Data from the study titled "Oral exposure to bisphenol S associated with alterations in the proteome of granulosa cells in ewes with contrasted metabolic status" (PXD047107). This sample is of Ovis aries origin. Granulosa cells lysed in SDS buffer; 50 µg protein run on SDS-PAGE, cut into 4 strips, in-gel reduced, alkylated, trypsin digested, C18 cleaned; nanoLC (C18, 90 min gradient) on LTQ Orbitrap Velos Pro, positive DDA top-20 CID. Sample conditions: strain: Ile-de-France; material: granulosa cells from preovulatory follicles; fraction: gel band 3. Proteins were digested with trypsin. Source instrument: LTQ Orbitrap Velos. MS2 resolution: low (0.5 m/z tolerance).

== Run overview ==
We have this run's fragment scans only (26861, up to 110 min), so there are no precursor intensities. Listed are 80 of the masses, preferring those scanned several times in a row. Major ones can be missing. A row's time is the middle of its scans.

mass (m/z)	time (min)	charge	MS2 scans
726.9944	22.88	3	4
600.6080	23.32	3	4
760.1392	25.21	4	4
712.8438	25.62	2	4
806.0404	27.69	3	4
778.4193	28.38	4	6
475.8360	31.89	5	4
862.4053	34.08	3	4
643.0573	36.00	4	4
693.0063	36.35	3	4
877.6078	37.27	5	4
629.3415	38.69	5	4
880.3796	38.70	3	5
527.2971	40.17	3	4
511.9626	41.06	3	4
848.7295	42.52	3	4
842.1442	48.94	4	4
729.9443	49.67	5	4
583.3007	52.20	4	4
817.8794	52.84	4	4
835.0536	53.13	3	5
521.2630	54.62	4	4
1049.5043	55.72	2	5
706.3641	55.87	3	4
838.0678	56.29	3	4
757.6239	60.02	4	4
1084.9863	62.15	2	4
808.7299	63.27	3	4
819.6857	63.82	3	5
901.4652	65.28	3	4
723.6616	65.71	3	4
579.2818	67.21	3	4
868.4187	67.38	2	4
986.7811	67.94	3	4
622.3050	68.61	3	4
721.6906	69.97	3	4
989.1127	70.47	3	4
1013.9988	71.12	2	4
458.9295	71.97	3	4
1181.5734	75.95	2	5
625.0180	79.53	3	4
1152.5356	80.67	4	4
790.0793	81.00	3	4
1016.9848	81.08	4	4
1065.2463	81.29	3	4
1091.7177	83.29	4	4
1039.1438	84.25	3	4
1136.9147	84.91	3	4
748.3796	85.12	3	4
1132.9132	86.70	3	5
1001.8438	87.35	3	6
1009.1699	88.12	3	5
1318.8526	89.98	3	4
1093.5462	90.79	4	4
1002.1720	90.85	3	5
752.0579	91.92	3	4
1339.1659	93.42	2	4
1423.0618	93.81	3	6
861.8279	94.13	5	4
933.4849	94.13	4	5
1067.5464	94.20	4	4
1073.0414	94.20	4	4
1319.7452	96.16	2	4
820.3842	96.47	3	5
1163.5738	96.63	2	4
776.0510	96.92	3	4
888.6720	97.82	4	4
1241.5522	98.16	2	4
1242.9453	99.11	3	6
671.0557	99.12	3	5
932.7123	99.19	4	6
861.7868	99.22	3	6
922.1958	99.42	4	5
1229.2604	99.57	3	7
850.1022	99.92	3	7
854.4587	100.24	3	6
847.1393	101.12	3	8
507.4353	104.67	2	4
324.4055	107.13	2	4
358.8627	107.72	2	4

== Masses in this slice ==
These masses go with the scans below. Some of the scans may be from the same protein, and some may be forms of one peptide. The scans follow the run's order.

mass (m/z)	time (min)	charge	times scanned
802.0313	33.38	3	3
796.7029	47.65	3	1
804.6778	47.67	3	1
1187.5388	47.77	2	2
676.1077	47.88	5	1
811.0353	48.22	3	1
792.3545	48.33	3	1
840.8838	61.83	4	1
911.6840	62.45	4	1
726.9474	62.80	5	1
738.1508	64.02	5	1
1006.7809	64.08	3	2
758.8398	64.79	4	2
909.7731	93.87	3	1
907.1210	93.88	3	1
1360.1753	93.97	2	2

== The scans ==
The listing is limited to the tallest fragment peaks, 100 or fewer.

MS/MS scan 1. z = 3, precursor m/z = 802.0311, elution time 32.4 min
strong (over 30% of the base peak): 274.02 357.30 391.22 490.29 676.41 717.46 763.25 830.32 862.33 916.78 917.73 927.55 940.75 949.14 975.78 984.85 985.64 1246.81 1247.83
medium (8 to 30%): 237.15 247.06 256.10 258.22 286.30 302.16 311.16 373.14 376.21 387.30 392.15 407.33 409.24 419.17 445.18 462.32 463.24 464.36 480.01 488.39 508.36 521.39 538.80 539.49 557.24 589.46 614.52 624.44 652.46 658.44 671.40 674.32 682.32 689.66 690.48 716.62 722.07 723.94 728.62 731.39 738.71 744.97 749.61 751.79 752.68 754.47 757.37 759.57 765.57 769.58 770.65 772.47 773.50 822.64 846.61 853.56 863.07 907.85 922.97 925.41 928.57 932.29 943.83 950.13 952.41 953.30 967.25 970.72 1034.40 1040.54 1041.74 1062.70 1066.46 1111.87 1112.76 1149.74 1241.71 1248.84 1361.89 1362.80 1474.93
Interpretation: GDTYAC[Propionamide]VVM[Oxidation]HEALHNHYTQK - 0.75
From: Uncharacterized protein (A0AC11DIZ4), if the peptide is right
Matched peaks: 256.10 is b3-H2O, 258.22 is y2-NH3, 274.02 is b3, 376.21 is y3, 419.17 is b4-H2O, 464.36 is y7^2, 490.29 is b5-H2O, 508.36 is b5, 539.49 is y4, 676.41 is y5, 682.32 is b6, 689.66 is y11^2, 763.25 is y12^2 or b7-H2O, 862.33 is y14^2 or b8-H2O, 927.55 is y7, 928.57 is y7+i, 949.14 is y15^2, 984.85 is y16^2, 1040.54 is y8

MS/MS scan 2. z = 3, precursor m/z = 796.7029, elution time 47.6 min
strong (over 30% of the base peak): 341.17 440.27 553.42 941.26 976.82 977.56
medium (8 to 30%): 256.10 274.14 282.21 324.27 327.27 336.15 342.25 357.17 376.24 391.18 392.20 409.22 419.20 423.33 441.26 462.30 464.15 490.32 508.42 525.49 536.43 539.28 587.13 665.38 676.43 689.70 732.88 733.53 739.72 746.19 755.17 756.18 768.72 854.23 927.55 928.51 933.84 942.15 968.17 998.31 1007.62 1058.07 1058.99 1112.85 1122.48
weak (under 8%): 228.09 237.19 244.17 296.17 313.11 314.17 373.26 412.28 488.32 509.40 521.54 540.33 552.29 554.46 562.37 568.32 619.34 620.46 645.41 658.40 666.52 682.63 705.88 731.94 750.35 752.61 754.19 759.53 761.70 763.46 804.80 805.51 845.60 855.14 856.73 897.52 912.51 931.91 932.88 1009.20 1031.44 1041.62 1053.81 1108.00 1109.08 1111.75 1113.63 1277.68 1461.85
Interpretation: GDTYAC[Propionamide]VVMHEALHNHYTQK - 0.90
From: Uncharacterized protein (A0AC11DIZ4)
Matched peaks: 256.10 is b3-H2O, 274.14 is b3, 376.24 is y3, 409.22 is a4, 419.20 is b4-H2O, 490.32 is b5-H2O, 508.42 is b5, 509.40 is b5+i, 539.28 is y4, 540.33 is y4+i, 658.40 is y5-H2O, 676.43 is y5, 689.70 is y11^2, 739.72 is y18^3, 755.17 is y12^2, 763.46 is b7-H2O, 854.23 is y14^2, 927.55 is y7, 928.51 is y7+i, 941.26 is y15^2, 976.82 is y16^2, 1111.75 is y9, 1277.68 is b11, 1461.85 is b13

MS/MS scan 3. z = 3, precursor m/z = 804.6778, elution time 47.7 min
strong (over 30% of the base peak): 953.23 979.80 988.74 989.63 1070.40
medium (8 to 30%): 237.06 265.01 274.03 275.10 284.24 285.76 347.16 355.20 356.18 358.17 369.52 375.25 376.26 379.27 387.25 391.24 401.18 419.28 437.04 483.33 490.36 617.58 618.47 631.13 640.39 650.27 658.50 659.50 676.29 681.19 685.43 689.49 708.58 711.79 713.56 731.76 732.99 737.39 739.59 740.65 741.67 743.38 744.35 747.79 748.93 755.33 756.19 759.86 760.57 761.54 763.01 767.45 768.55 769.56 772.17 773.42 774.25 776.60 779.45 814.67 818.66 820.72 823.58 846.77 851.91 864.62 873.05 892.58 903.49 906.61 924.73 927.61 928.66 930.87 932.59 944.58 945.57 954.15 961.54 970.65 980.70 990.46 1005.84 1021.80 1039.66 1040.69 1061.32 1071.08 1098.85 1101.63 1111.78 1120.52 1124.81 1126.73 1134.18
Against scan 2, this peptide measures about 23.92 Da heavier. The peaks in common include that scan's b3, y3, y5 and y7. Shifted by that mass, divided by the ion's charge: that scan's y15^2 to 953.23, y16^2 to 988.74.
Interpretation: GDTYAC[Carbamidomethyl]VVMHEALHNHYTQK and a calcium ion in place of two protons (+37.947 Da), position not fixed by the fragments - 0.90
From: Uncharacterized protein (A0AC11DIZ4)
Matched peaks: 274.03 is b3, 376.26 is y3, 676.29 is y5, 708.58 is y11^2, 743.38 is b13^2, 767.45 is b7, 823.58 is y13^2, 873.05 is y14^2, 927.61 is y7, 928.66 is y7+i, 953.23 is y15^2, 988.74 is y16^2, 1040.69 is y8, 1070.40 is y17^2, 1120.52 is y18^2

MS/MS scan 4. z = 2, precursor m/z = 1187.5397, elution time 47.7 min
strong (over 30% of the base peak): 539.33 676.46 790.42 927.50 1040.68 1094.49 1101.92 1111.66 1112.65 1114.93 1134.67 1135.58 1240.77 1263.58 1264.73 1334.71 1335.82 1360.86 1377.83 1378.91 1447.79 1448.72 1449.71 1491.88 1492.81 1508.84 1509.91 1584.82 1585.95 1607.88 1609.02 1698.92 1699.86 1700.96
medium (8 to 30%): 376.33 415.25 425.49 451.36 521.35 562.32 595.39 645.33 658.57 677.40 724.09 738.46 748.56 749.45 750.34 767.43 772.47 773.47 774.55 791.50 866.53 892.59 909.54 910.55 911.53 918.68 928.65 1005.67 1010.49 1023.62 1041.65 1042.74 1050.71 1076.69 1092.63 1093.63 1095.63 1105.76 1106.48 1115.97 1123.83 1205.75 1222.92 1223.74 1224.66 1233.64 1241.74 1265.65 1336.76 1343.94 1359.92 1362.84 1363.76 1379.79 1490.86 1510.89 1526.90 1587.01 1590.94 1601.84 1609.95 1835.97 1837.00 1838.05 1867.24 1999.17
Compared with scan 2, this peptide measures about 14.02 Da lighter. Recurring here: that scan's y3, y4, y5, y7 and y9. Moved by the same mass: scan 2's b11 to 1263.58, b13 to 1447.79.
Interpretation: GDTYAC[Carbamidomethyl]VVMHEALHNHYTQK - 0.99
From: Uncharacterized protein (A0AC11DIZ4)
Matched peaks: 376.33 is y3, 521.35 is y4-H2O, 539.33 is y4, 676.46 is y5, 677.40 is y5+i, 749.45 is b7-H2O, 767.43 is b7, 772.47 is y6-H2O, 773.47 is y6-NH3, 774.55 is y6-NH3+i, 790.42 is y6, 791.50 is y6+i, 866.53 is b8, 909.54 is y7-H2O, 910.55 is y7-NH3, 911.53 is y7-NH3+i, 918.68 is b16^2, 927.50 is y7, 928.65 is y7+i, 1023.62 is y8-NH3, 1040.68 is y8, 1041.65 is y8+i, 1050.71 is b18^2, 1101.92 is y18^2, 1111.66 is y9, 1112.65 is y9+i, 1134.67 is b10, 1240.77 is y10, 1241.74 is y10+i, 1263.58 is b11, 1264.73 is b11+i, 1334.71 is b12, 1335.82 is b12+i, 1377.83 is y11, 1447.79 is b13, 1508.84 is y12, 1509.91 is y12+i, 1584.82 is b14, 1585.95 is b14+i, 1607.88 is y13, 1609.02 is y13+i, 1698.92 is b15, 1699.86 is b15+i, 1835.97 is b16

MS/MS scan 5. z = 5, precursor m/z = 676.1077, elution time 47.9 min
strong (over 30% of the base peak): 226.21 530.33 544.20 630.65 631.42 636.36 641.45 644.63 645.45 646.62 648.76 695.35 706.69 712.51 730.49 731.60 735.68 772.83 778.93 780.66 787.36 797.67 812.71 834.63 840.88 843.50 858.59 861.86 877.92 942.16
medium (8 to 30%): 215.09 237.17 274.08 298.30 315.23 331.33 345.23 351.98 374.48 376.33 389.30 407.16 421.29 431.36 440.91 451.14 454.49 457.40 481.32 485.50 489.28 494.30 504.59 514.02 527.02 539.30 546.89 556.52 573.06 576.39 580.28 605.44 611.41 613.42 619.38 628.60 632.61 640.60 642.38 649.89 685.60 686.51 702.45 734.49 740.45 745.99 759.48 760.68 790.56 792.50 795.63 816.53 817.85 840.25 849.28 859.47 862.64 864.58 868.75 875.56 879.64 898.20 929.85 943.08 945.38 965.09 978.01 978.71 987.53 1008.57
Compared with scan 4, the neutral mass is about 1002.44 Da heavier. Recurring here: scan 4's y3, y4 and y6.
Interpretation: VDKNSWQEGDTYAC[Carbamidomethyl]VVM[Oxidation]HEALHNHYTQK - 0.98
From: Uncharacterized protein (A0AC11DIZ4)
Matched peaks: 215.09 is b2, 315.23 is a3, 376.33 is y3, 457.40 is b4, 539.30 is y4, 544.20 is b5, 706.69 is y17^3, 712.51 is b12^2 or b6-H2O, 730.49 is b6, 731.60 is b6+i, 790.56 is y6, 797.67 is y20^3, 812.71 is y13^2, 858.59 is b7, 859.47 is b7+i, 861.86 is y14^2, 942.16 is y15^2, 987.53 is b8

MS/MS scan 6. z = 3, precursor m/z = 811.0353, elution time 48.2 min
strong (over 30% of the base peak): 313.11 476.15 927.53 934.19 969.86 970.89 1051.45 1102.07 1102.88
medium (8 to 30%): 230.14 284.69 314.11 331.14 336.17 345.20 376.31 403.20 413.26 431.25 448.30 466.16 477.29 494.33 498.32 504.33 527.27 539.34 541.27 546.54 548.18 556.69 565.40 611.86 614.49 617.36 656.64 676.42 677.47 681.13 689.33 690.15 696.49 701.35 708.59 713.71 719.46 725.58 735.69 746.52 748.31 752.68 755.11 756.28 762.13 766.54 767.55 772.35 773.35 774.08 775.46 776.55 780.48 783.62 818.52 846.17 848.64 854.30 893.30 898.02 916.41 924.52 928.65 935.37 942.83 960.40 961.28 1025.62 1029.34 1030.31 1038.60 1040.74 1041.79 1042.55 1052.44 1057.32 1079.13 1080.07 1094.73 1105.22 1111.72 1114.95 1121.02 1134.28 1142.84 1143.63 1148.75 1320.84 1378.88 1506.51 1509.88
Relative to scan 4, the neutral mass is about 57.02 Da heavier. Recurring here: that scan's y3, y4, y5, y7, y8 and y9. Shifted by that mass, divided by the ion's charge: that scan's b18^2 to 1079.13.
Interpretation: [Carbamidomethyl]-GDTYAC[Carbamidomethyl]VVMHEALHNHYTQK - 0.65; GD[Carbamidomethyl]TYAC[Carbamidomethyl]VVMHEALHNHYTQK - 0.05
The fragments leave the site open.
From: Uncharacterized protein (A0AC11DIZ4), if the peptide is right
Matched peaks (best match): 230.14 is b2, 313.11 is b3-H2O, 331.14 is b3, 376.31 is y3, 494.33 is b4, 539.34 is y4, 565.40 is b5, 676.42 is y5, 677.47 is y5+i, 689.33 is y11^2, 696.49 is b12^2, 755.11 is y12^2, 854.30 is y14^2, 927.53 is y7, 928.65 is y7+i, 934.19 is y15^2, 969.86 is y16^2, 1040.74 is y8, 1051.45 is y17^2, 1079.13 is b18^2, 1111.72 is y9

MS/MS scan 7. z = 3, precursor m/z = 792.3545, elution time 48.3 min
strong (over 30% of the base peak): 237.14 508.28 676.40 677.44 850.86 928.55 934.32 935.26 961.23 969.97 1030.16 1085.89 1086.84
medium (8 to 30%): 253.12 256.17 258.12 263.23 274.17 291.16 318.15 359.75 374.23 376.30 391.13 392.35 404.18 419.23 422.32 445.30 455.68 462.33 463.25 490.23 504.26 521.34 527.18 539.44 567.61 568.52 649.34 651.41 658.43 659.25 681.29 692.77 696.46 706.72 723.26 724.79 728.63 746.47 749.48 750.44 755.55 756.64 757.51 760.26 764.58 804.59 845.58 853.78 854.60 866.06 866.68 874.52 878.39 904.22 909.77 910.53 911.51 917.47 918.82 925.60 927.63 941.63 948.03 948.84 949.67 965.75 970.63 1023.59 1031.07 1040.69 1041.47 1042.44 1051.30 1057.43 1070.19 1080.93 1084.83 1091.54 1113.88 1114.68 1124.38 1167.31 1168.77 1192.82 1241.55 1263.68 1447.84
Relative to scan 4, this peptide measures about 0.98 Da heavier. The peaks in common include scan 4's b11, y3, y4 and y5.
Interpretation: GDTYAC[Carbamidomethyl]VVMHEALHN[Deamidated]HYTQK - 0.95
From: Uncharacterized protein (A0AC11DIZ4)
Matched peaks: 256.17 is b3-H2O, 274.17 is b3, 376.30 is y3, 419.23 is b4-H2O, 508.28 is b5, 521.34 is y4-H2O or y8^2, 539.44 is y4, 658.43 is y5-H2O, 659.25 is y5-H2O+i, 676.40 is y5, 677.44 is y5+i, 755.55 is y12^2, 850.86 is b15^2, 854.60 is y14^2, 928.55 is y7, 934.32 is y15^2, 961.23 is y16-H2O^2, 969.97 is y16^2, 1023.59 is y8-H2O, 1041.47 is y8, 1051.30 is b18^2, 1263.68 is b11

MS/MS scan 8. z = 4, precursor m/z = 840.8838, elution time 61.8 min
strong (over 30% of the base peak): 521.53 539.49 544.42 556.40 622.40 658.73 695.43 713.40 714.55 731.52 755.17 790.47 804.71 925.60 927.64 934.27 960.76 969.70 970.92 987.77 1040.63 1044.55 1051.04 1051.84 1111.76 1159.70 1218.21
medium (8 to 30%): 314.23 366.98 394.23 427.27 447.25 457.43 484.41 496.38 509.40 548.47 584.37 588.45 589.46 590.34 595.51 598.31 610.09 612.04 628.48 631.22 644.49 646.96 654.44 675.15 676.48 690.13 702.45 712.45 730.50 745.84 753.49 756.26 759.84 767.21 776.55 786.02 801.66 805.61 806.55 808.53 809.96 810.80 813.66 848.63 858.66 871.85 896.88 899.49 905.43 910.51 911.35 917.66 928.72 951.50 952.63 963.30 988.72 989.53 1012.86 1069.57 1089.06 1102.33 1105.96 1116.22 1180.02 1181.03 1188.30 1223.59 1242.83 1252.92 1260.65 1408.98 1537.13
Against scan 5, the neutral mass is about 16.00 Da lighter. Recurring here: that scan's b4, b5, b6, b7, b8, y4 and y6. Moved by the same mass, divided by the ion's charge: that scan's y13^2 to 804.71, y15^2 to 934.27.
Interpretation: VDKNSWQEGDTYAC[Carbamidomethyl]VVMHEALHNHYTQK - 0.99
From: Uncharacterized protein (A0AC11DIZ4)
Matched peaks: 457.43 is b4, 539.49 is y4, 544.42 is b5, 631.22 is b11^2, 676.48 is y5, 712.45 is b12^2 or b6-H2O, 730.50 is b6, 755.17 is y12^2, 790.47 is y6, 804.71 is y13^2, 858.66 is b7, 927.64 is y7, 928.72 is y7+i, 934.27 is y15^2, 969.70 is y16^2, 987.77 is b8, 988.72 is b8+i, 1040.63 is y8, 1044.55 is b9, 1051.04 is y17^2, 1111.76 is y9, 1159.70 is b10, 1260.65 is b11

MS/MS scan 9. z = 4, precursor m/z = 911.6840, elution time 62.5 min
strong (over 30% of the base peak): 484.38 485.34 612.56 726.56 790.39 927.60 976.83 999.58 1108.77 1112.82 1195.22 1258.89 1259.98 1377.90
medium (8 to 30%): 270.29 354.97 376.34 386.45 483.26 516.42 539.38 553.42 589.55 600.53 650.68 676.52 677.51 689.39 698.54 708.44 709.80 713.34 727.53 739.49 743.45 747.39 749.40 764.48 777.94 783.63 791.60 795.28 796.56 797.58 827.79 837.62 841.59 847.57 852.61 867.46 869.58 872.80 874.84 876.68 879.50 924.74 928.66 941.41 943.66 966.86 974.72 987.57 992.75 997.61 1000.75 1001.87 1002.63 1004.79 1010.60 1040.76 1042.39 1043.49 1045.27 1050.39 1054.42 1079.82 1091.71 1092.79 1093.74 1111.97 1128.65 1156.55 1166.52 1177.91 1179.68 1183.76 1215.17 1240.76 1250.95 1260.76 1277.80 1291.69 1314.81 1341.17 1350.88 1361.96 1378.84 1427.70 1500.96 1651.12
Against scan 2, this peptide measures about 1255.62 Da heavier. The peaks in common include scan 2's y3, y4, y5, y7, y15^2 and y16^2.
Interpretation: LRVDKNSWQEGDTYAC[Propionamide]VVMHEALHNHYTQK - 0.65
From: Uncharacterized protein (A0AC11DIZ4), if the peptide is right
Matched peaks: 270.29 is b2, 376.34 is y3, 484.38 is b4, 485.34 is b4+i, 539.38 is y4, 612.56 is b5, 676.52 is y5, 698.54 is a6, 726.56 is b6, 790.39 is y6, 796.56 is b7-NH3, 927.60 is y7, 928.66 is y7+i, 941.41 is y15^2, 976.83 is y16^2, 999.58 is b8, 1000.75 is b8+i, 1040.76 is y8, 1108.77 is y18^2, 1240.76 is y10, 1377.90 is y11, 1378.84 is y11+i, 1427.70 is b24^2

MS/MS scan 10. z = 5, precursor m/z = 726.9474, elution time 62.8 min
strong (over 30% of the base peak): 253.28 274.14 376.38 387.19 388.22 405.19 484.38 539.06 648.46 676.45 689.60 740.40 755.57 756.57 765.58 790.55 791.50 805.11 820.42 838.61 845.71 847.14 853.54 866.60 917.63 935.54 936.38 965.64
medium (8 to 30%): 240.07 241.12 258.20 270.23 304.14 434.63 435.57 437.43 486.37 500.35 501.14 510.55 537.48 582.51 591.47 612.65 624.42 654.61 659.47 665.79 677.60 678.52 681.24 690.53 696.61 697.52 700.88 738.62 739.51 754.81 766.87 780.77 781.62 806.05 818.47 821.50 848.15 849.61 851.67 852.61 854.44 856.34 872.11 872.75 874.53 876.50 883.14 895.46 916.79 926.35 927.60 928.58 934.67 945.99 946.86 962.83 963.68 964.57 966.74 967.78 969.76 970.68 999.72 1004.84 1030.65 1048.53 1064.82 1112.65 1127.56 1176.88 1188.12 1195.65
Compared with scan 7, the neutral mass is about 1255.66 Da heavier. The peaks in common include scan 7's y3, y5, y7, y12^2 and y15^2.
Interpretation: LRVDKNSWQEGDTYAC[Carbamidomethyl]VVMHEALHN[Deamidated]HYTQK - 0.55; LRVDKNSWQEGDTYAC[Carbamidomethyl]VVMHEALHNHYTQK via the M+1 peak - 0.20; LRVDKNSWQEGDTYAC[Carbamidomethyl]VVMHEALHNHYTQ[Deamidated]K - 0.05
From: Uncharacterized protein (A0AC11DIZ4)
Matched peaks (best match): 253.28 is b2-NH3, 258.20 is y2-NH3, 270.23 is b2 or y4^2, 376.38 is y3, 484.38 is b4, 500.35 is b8^2, 676.45 is y5, 677.60 is y5+i, 755.57 is y12^2, 765.58 is b13^2, 791.50 is y6, 805.11 is y13^2, 847.14 is b14^2, 928.58 is y7, 934.67 is y15^2, 962.83 is b16^2, 999.72 is b8, 1112.65 is y9, 1188.12 is y20^2, 1195.65 is b20^2

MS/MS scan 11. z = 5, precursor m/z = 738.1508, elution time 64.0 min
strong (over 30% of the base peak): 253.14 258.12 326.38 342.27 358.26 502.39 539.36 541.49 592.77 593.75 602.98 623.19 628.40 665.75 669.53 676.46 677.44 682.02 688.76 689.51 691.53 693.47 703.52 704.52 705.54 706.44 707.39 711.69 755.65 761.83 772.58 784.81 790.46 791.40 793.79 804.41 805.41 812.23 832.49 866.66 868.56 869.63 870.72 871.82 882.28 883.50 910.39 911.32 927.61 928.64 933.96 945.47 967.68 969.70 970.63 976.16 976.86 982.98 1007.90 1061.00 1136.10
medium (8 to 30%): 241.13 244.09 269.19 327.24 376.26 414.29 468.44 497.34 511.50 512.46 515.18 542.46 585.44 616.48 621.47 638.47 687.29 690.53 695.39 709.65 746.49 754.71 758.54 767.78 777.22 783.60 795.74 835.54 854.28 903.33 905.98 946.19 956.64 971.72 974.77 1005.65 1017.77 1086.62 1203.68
Against scan 8, this peptide measures about 326.21 Da heavier. The peaks in common include that scan's y4, y5, y6, y7, y15^2 and y16^2. Shifted by that mass: that scan's b4 to 783.60 (b6 here).
Interpretation: [Carbamidomethyl]-LRVDKNSWQEGDTYAC[Carbamidomethyl]VVMHEALHNHYTQK - 0.70
From: Uncharacterized protein (A0AC11DIZ4), if the peptide is right
Matched peaks: 376.26 is y3, 539.36 is y4, 669.53 is b5, 676.46 is y5, 783.60 is b6, 790.46 is y6, 927.61 is y7, 933.96 is y15^2, 969.70 is y16^2

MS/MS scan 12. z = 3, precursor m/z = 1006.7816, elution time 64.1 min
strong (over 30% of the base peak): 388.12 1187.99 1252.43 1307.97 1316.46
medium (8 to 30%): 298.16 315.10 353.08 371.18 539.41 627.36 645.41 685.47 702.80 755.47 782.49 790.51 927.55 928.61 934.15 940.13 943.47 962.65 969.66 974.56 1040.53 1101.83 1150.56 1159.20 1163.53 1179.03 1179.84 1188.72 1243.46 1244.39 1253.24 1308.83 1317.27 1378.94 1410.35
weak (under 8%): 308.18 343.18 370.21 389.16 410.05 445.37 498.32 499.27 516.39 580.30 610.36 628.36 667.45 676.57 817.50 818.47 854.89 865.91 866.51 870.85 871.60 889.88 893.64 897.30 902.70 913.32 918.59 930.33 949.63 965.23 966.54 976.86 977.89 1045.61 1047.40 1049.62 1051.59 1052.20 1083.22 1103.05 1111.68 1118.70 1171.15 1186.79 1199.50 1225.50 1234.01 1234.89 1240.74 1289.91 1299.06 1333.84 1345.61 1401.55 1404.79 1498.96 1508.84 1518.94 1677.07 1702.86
Relative to scan 8, this peptide measures about 342.18 Da lighter. Shared peaks include scan 8's y4, y5, y6, y7, y8, y9, y15^2 and y16^2. Shifted by that mass: scan 8's b6 to 388.12 (b3 here), b7 to 516.39 (b4 here), b8 to 645.41 (b5 here), b10 to 817.50 (b7 here), b11 to 918.59 (b8 here).
Interpretation: NSWQEGDTYAC[Carbamidomethyl]VVMHEALHNHYTQK - 0.99
From: Uncharacterized protein (A0AC11DIZ4)
Matched peaks: 370.21 is b3-H2O, 371.18 is b3-NH3, 388.12 is b3, 389.16 is b3+i, 499.27 is b4-NH3, 516.39 is b4, 539.41 is y4, 627.36 is b5-H2O, 645.41 is b5, 676.57 is y5, 685.47 is b6-NH3, 790.51 is y6, 817.50 is b7, 889.88 is b15^2, 918.59 is b8, 927.55 is y7, 928.61 is y7+i, 934.15 is y15^2, 940.13 is y23^3, 969.66 is y16^2, 1040.53 is y8, 1101.83 is y18^2, 1111.68 is y9, 1159.20 is y19^2, 1187.99 is y20^2, 1252.43 is y21^2, 1316.46 is y22^2, 1508.84 is y12

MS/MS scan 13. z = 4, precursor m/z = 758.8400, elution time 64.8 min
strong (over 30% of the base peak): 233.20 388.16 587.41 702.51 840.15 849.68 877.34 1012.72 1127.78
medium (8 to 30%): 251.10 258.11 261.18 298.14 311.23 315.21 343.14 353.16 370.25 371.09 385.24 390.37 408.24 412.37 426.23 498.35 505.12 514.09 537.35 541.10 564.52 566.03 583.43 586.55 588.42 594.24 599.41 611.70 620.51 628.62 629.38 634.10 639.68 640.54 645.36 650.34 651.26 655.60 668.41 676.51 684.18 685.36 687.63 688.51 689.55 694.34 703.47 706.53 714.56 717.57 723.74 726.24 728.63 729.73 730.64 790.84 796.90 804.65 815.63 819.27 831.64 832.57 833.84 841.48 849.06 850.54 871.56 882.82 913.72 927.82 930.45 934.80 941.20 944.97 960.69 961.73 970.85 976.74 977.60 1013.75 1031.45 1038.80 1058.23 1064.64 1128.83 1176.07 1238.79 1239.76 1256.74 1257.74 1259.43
Compared with scan 12, this peptide measures about 14.01 Da heavier. Shared peaks include that scan's b3, b5 and y5. Moved by the same mass, divided by the ion's charge: scan 12's y15^2 to 941.20, y16^2 to 976.74, y21^2 to 1259.43.
Interpretation: NSWQEGDTYAC[Propionamide]VVMHEALHNHYTQK - 0.60
From: Uncharacterized protein (A0AC11DIZ4), if the peptide is right
Matched peaks: 370.25 is b3-H2O, 388.16 is b3, 645.36 is b5, 676.51 is y5, 685.36 is b6-NH3, 702.51 is b6, 703.47 is b6+i, 804.65 is y13^2, 840.15 is y21^3, 941.20 is y15^2, 976.74 is y16^2, 1058.23 is y17^2, 1259.43 is y21^2

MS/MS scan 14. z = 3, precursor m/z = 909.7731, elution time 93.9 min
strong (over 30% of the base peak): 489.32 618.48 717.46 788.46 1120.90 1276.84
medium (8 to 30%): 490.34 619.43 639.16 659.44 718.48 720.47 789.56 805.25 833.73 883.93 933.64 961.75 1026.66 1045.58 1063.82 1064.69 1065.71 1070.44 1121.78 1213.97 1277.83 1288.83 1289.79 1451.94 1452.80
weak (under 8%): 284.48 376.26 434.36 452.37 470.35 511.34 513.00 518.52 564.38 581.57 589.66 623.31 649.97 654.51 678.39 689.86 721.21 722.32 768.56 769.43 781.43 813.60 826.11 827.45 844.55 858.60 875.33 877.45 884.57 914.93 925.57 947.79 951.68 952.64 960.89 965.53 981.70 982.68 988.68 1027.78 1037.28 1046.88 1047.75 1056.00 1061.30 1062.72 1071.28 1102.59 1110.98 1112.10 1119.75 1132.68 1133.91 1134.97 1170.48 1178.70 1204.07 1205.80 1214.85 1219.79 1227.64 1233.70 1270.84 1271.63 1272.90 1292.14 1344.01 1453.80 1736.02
Interpretation: not identified

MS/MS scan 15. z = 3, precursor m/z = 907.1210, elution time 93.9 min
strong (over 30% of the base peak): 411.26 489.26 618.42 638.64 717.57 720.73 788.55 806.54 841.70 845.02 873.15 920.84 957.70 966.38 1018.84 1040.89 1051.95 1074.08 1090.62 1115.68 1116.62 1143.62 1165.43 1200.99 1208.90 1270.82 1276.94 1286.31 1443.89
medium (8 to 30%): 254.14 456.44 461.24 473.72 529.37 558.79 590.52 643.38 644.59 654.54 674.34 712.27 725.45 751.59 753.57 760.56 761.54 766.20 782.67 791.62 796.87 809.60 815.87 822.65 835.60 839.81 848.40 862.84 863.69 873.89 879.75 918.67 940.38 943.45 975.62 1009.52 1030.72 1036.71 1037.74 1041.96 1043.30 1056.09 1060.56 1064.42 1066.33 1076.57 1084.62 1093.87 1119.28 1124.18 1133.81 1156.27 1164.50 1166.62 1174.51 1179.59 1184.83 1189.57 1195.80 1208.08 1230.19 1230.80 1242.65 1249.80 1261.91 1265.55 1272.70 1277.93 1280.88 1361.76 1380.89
Interpretation: STLSVTC[Propionamide]LVTGFYPDYIAVEWQR - 0.55
From: Uncharacterized protein (A0AC11DIZ4), if the peptide is right
Matched peaks: 489.26 is y3, 590.52 is y9^2, 618.42 is y4, 717.57 is y5, 720.73 is y11^2, 788.55 is y6, 822.65 is y13^2, 873.15 is y14^2, 957.70 is b17-H2O^2 or b9-H2O, 966.38 is b17^2, 975.62 is b9, 1051.95 is b19^2, 1066.33 is y17^2, 1133.81 is b11, 1179.59 is y9, 1276.94 is y10, 1277.93 is y10+i, 1280.88 is b12, 1443.89 is b13

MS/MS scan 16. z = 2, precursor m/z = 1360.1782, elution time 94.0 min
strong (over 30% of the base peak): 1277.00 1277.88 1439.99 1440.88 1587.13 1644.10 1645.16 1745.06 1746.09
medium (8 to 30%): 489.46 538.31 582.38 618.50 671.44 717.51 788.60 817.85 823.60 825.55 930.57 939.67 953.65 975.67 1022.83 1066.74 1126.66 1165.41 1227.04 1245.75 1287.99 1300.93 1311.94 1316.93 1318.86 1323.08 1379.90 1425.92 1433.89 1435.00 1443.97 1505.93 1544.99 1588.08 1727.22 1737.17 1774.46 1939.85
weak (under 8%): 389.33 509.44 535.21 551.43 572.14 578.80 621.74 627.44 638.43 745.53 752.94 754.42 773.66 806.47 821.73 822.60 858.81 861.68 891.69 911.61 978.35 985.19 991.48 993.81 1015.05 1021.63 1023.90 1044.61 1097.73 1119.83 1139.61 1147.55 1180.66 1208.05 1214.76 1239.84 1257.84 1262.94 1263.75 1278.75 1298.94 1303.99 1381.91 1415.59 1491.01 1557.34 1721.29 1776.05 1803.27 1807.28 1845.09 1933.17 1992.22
Interpretation: STLSVTC[Propionamide]LVTGFYPDYIAVEWQR - 0.70
From: Uncharacterized protein (A0AC11DIZ4), if the peptide is right
Matched peaks: 389.33 is b4, 489.46 is y3, 618.50 is y4, 717.51 is y5, 745.53 is b7-H2O, 788.60 is y6, 858.81 is b8-H2O, 975.67 is b9, 1262.94 is b12-H2O, 1277.00 is y10, 1316.93 is y22^2, 1425.92 is b13-H2O, 1439.99 is y11, 1440.88 is y11+i, 1443.97 is b13, 1587.13 is y12, 1588.08 is y12+i, 1644.10 is y13, 1645.16 is y13+i, 1745.06 is y14, 1746.09 is y14+i

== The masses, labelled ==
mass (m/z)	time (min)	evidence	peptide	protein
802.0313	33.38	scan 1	GDTYAC[Propionamide]VVM[Oxidation]HEALHNHYTQK (uncertain)	Uncharacterized protein (A0AC11DIZ4), if the peptide is right
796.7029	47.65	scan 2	GDTYAC[Propionamide]VVMHEALHNHYTQK	Uncharacterized protein (A0AC11DIZ4)
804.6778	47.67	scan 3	GDTYAC[Carbamidomethyl]VVMHEALHNHYTQK with a calcium ion in place of two protons (+37.947 Da); the site is not settled	Uncharacterized protein (A0AC11DIZ4)
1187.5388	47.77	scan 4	GDTYAC[Carbamidomethyl]VVMHEALHNHYTQK	Uncharacterized protein (A0AC11DIZ4)
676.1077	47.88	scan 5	VDKNSWQEGDTYAC[Carbamidomethyl]VVM[Oxidation]HEALHNHYTQK	Uncharacterized protein (A0AC11DIZ4)
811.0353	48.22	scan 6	[Carbamidomethyl]-GDTYAC[Carbamidomethyl]VVMHEALHNHYTQK (uncertain)	Uncharacterized protein (A0AC11DIZ4), if the peptide is right
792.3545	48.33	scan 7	GDTYAC[Carbamidomethyl]VVMHEALHN[Deamidated]HYTQK	Uncharacterized protein (A0AC11DIZ4)
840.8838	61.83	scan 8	VDKNSWQEGDTYAC[Carbamidomethyl]VVMHEALHNHYTQK	Uncharacterized protein (A0AC11DIZ4)
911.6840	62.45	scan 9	LRVDKNSWQEGDTYAC[Propionamide]VVMHEALHNHYTQK (uncertain)	Uncharacterized protein (A0AC11DIZ4), if the peptide is right
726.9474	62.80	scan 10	LRVDKNSWQEGDTYAC[Carbamidomethyl]VVMHEALHN[Deamidated]HYTQK (modification uncertain)	Uncharacterized protein (A0AC11DIZ4)
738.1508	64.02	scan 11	[Carbamidomethyl]-LRVDKNSWQEGDTYAC[Carbamidomethyl]VVMHEALHNHYTQK (uncertain)	Uncharacterized protein (A0AC11DIZ4), if the peptide is right
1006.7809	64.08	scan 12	NSWQEGDTYAC[Carbamidomethyl]VVMHEALHNHYTQK	Uncharacterized protein (A0AC11DIZ4)
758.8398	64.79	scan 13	NSWQEGDTYAC[Propionamide]VVMHEALHNHYTQK (uncertain)	Uncharacterized protein (A0AC11DIZ4), if the peptide is right
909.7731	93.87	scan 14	unlabelled	-
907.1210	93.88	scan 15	STLSVTC[Propionamide]LVTGFYPDYIAVEWQR (uncertain)	Uncharacterized protein (A0AC11DIZ4), if the peptide is right
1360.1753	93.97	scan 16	STLSVTC[Propionamide]LVTGFYPDYIAVEWQR (uncertain)	Uncharacterized protein (A0AC11DIZ4), if the peptide is right

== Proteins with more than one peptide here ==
- Scans 2, 3, 4, 5, 7, 8, 10 and 12: 4 peptides of Uncharacterized protein (A0AC11DIZ4). These scans cover residues 262-291 of its 624 residues. Scans 1, 6, 9, 11, 13, 15 and 16 may belong here too.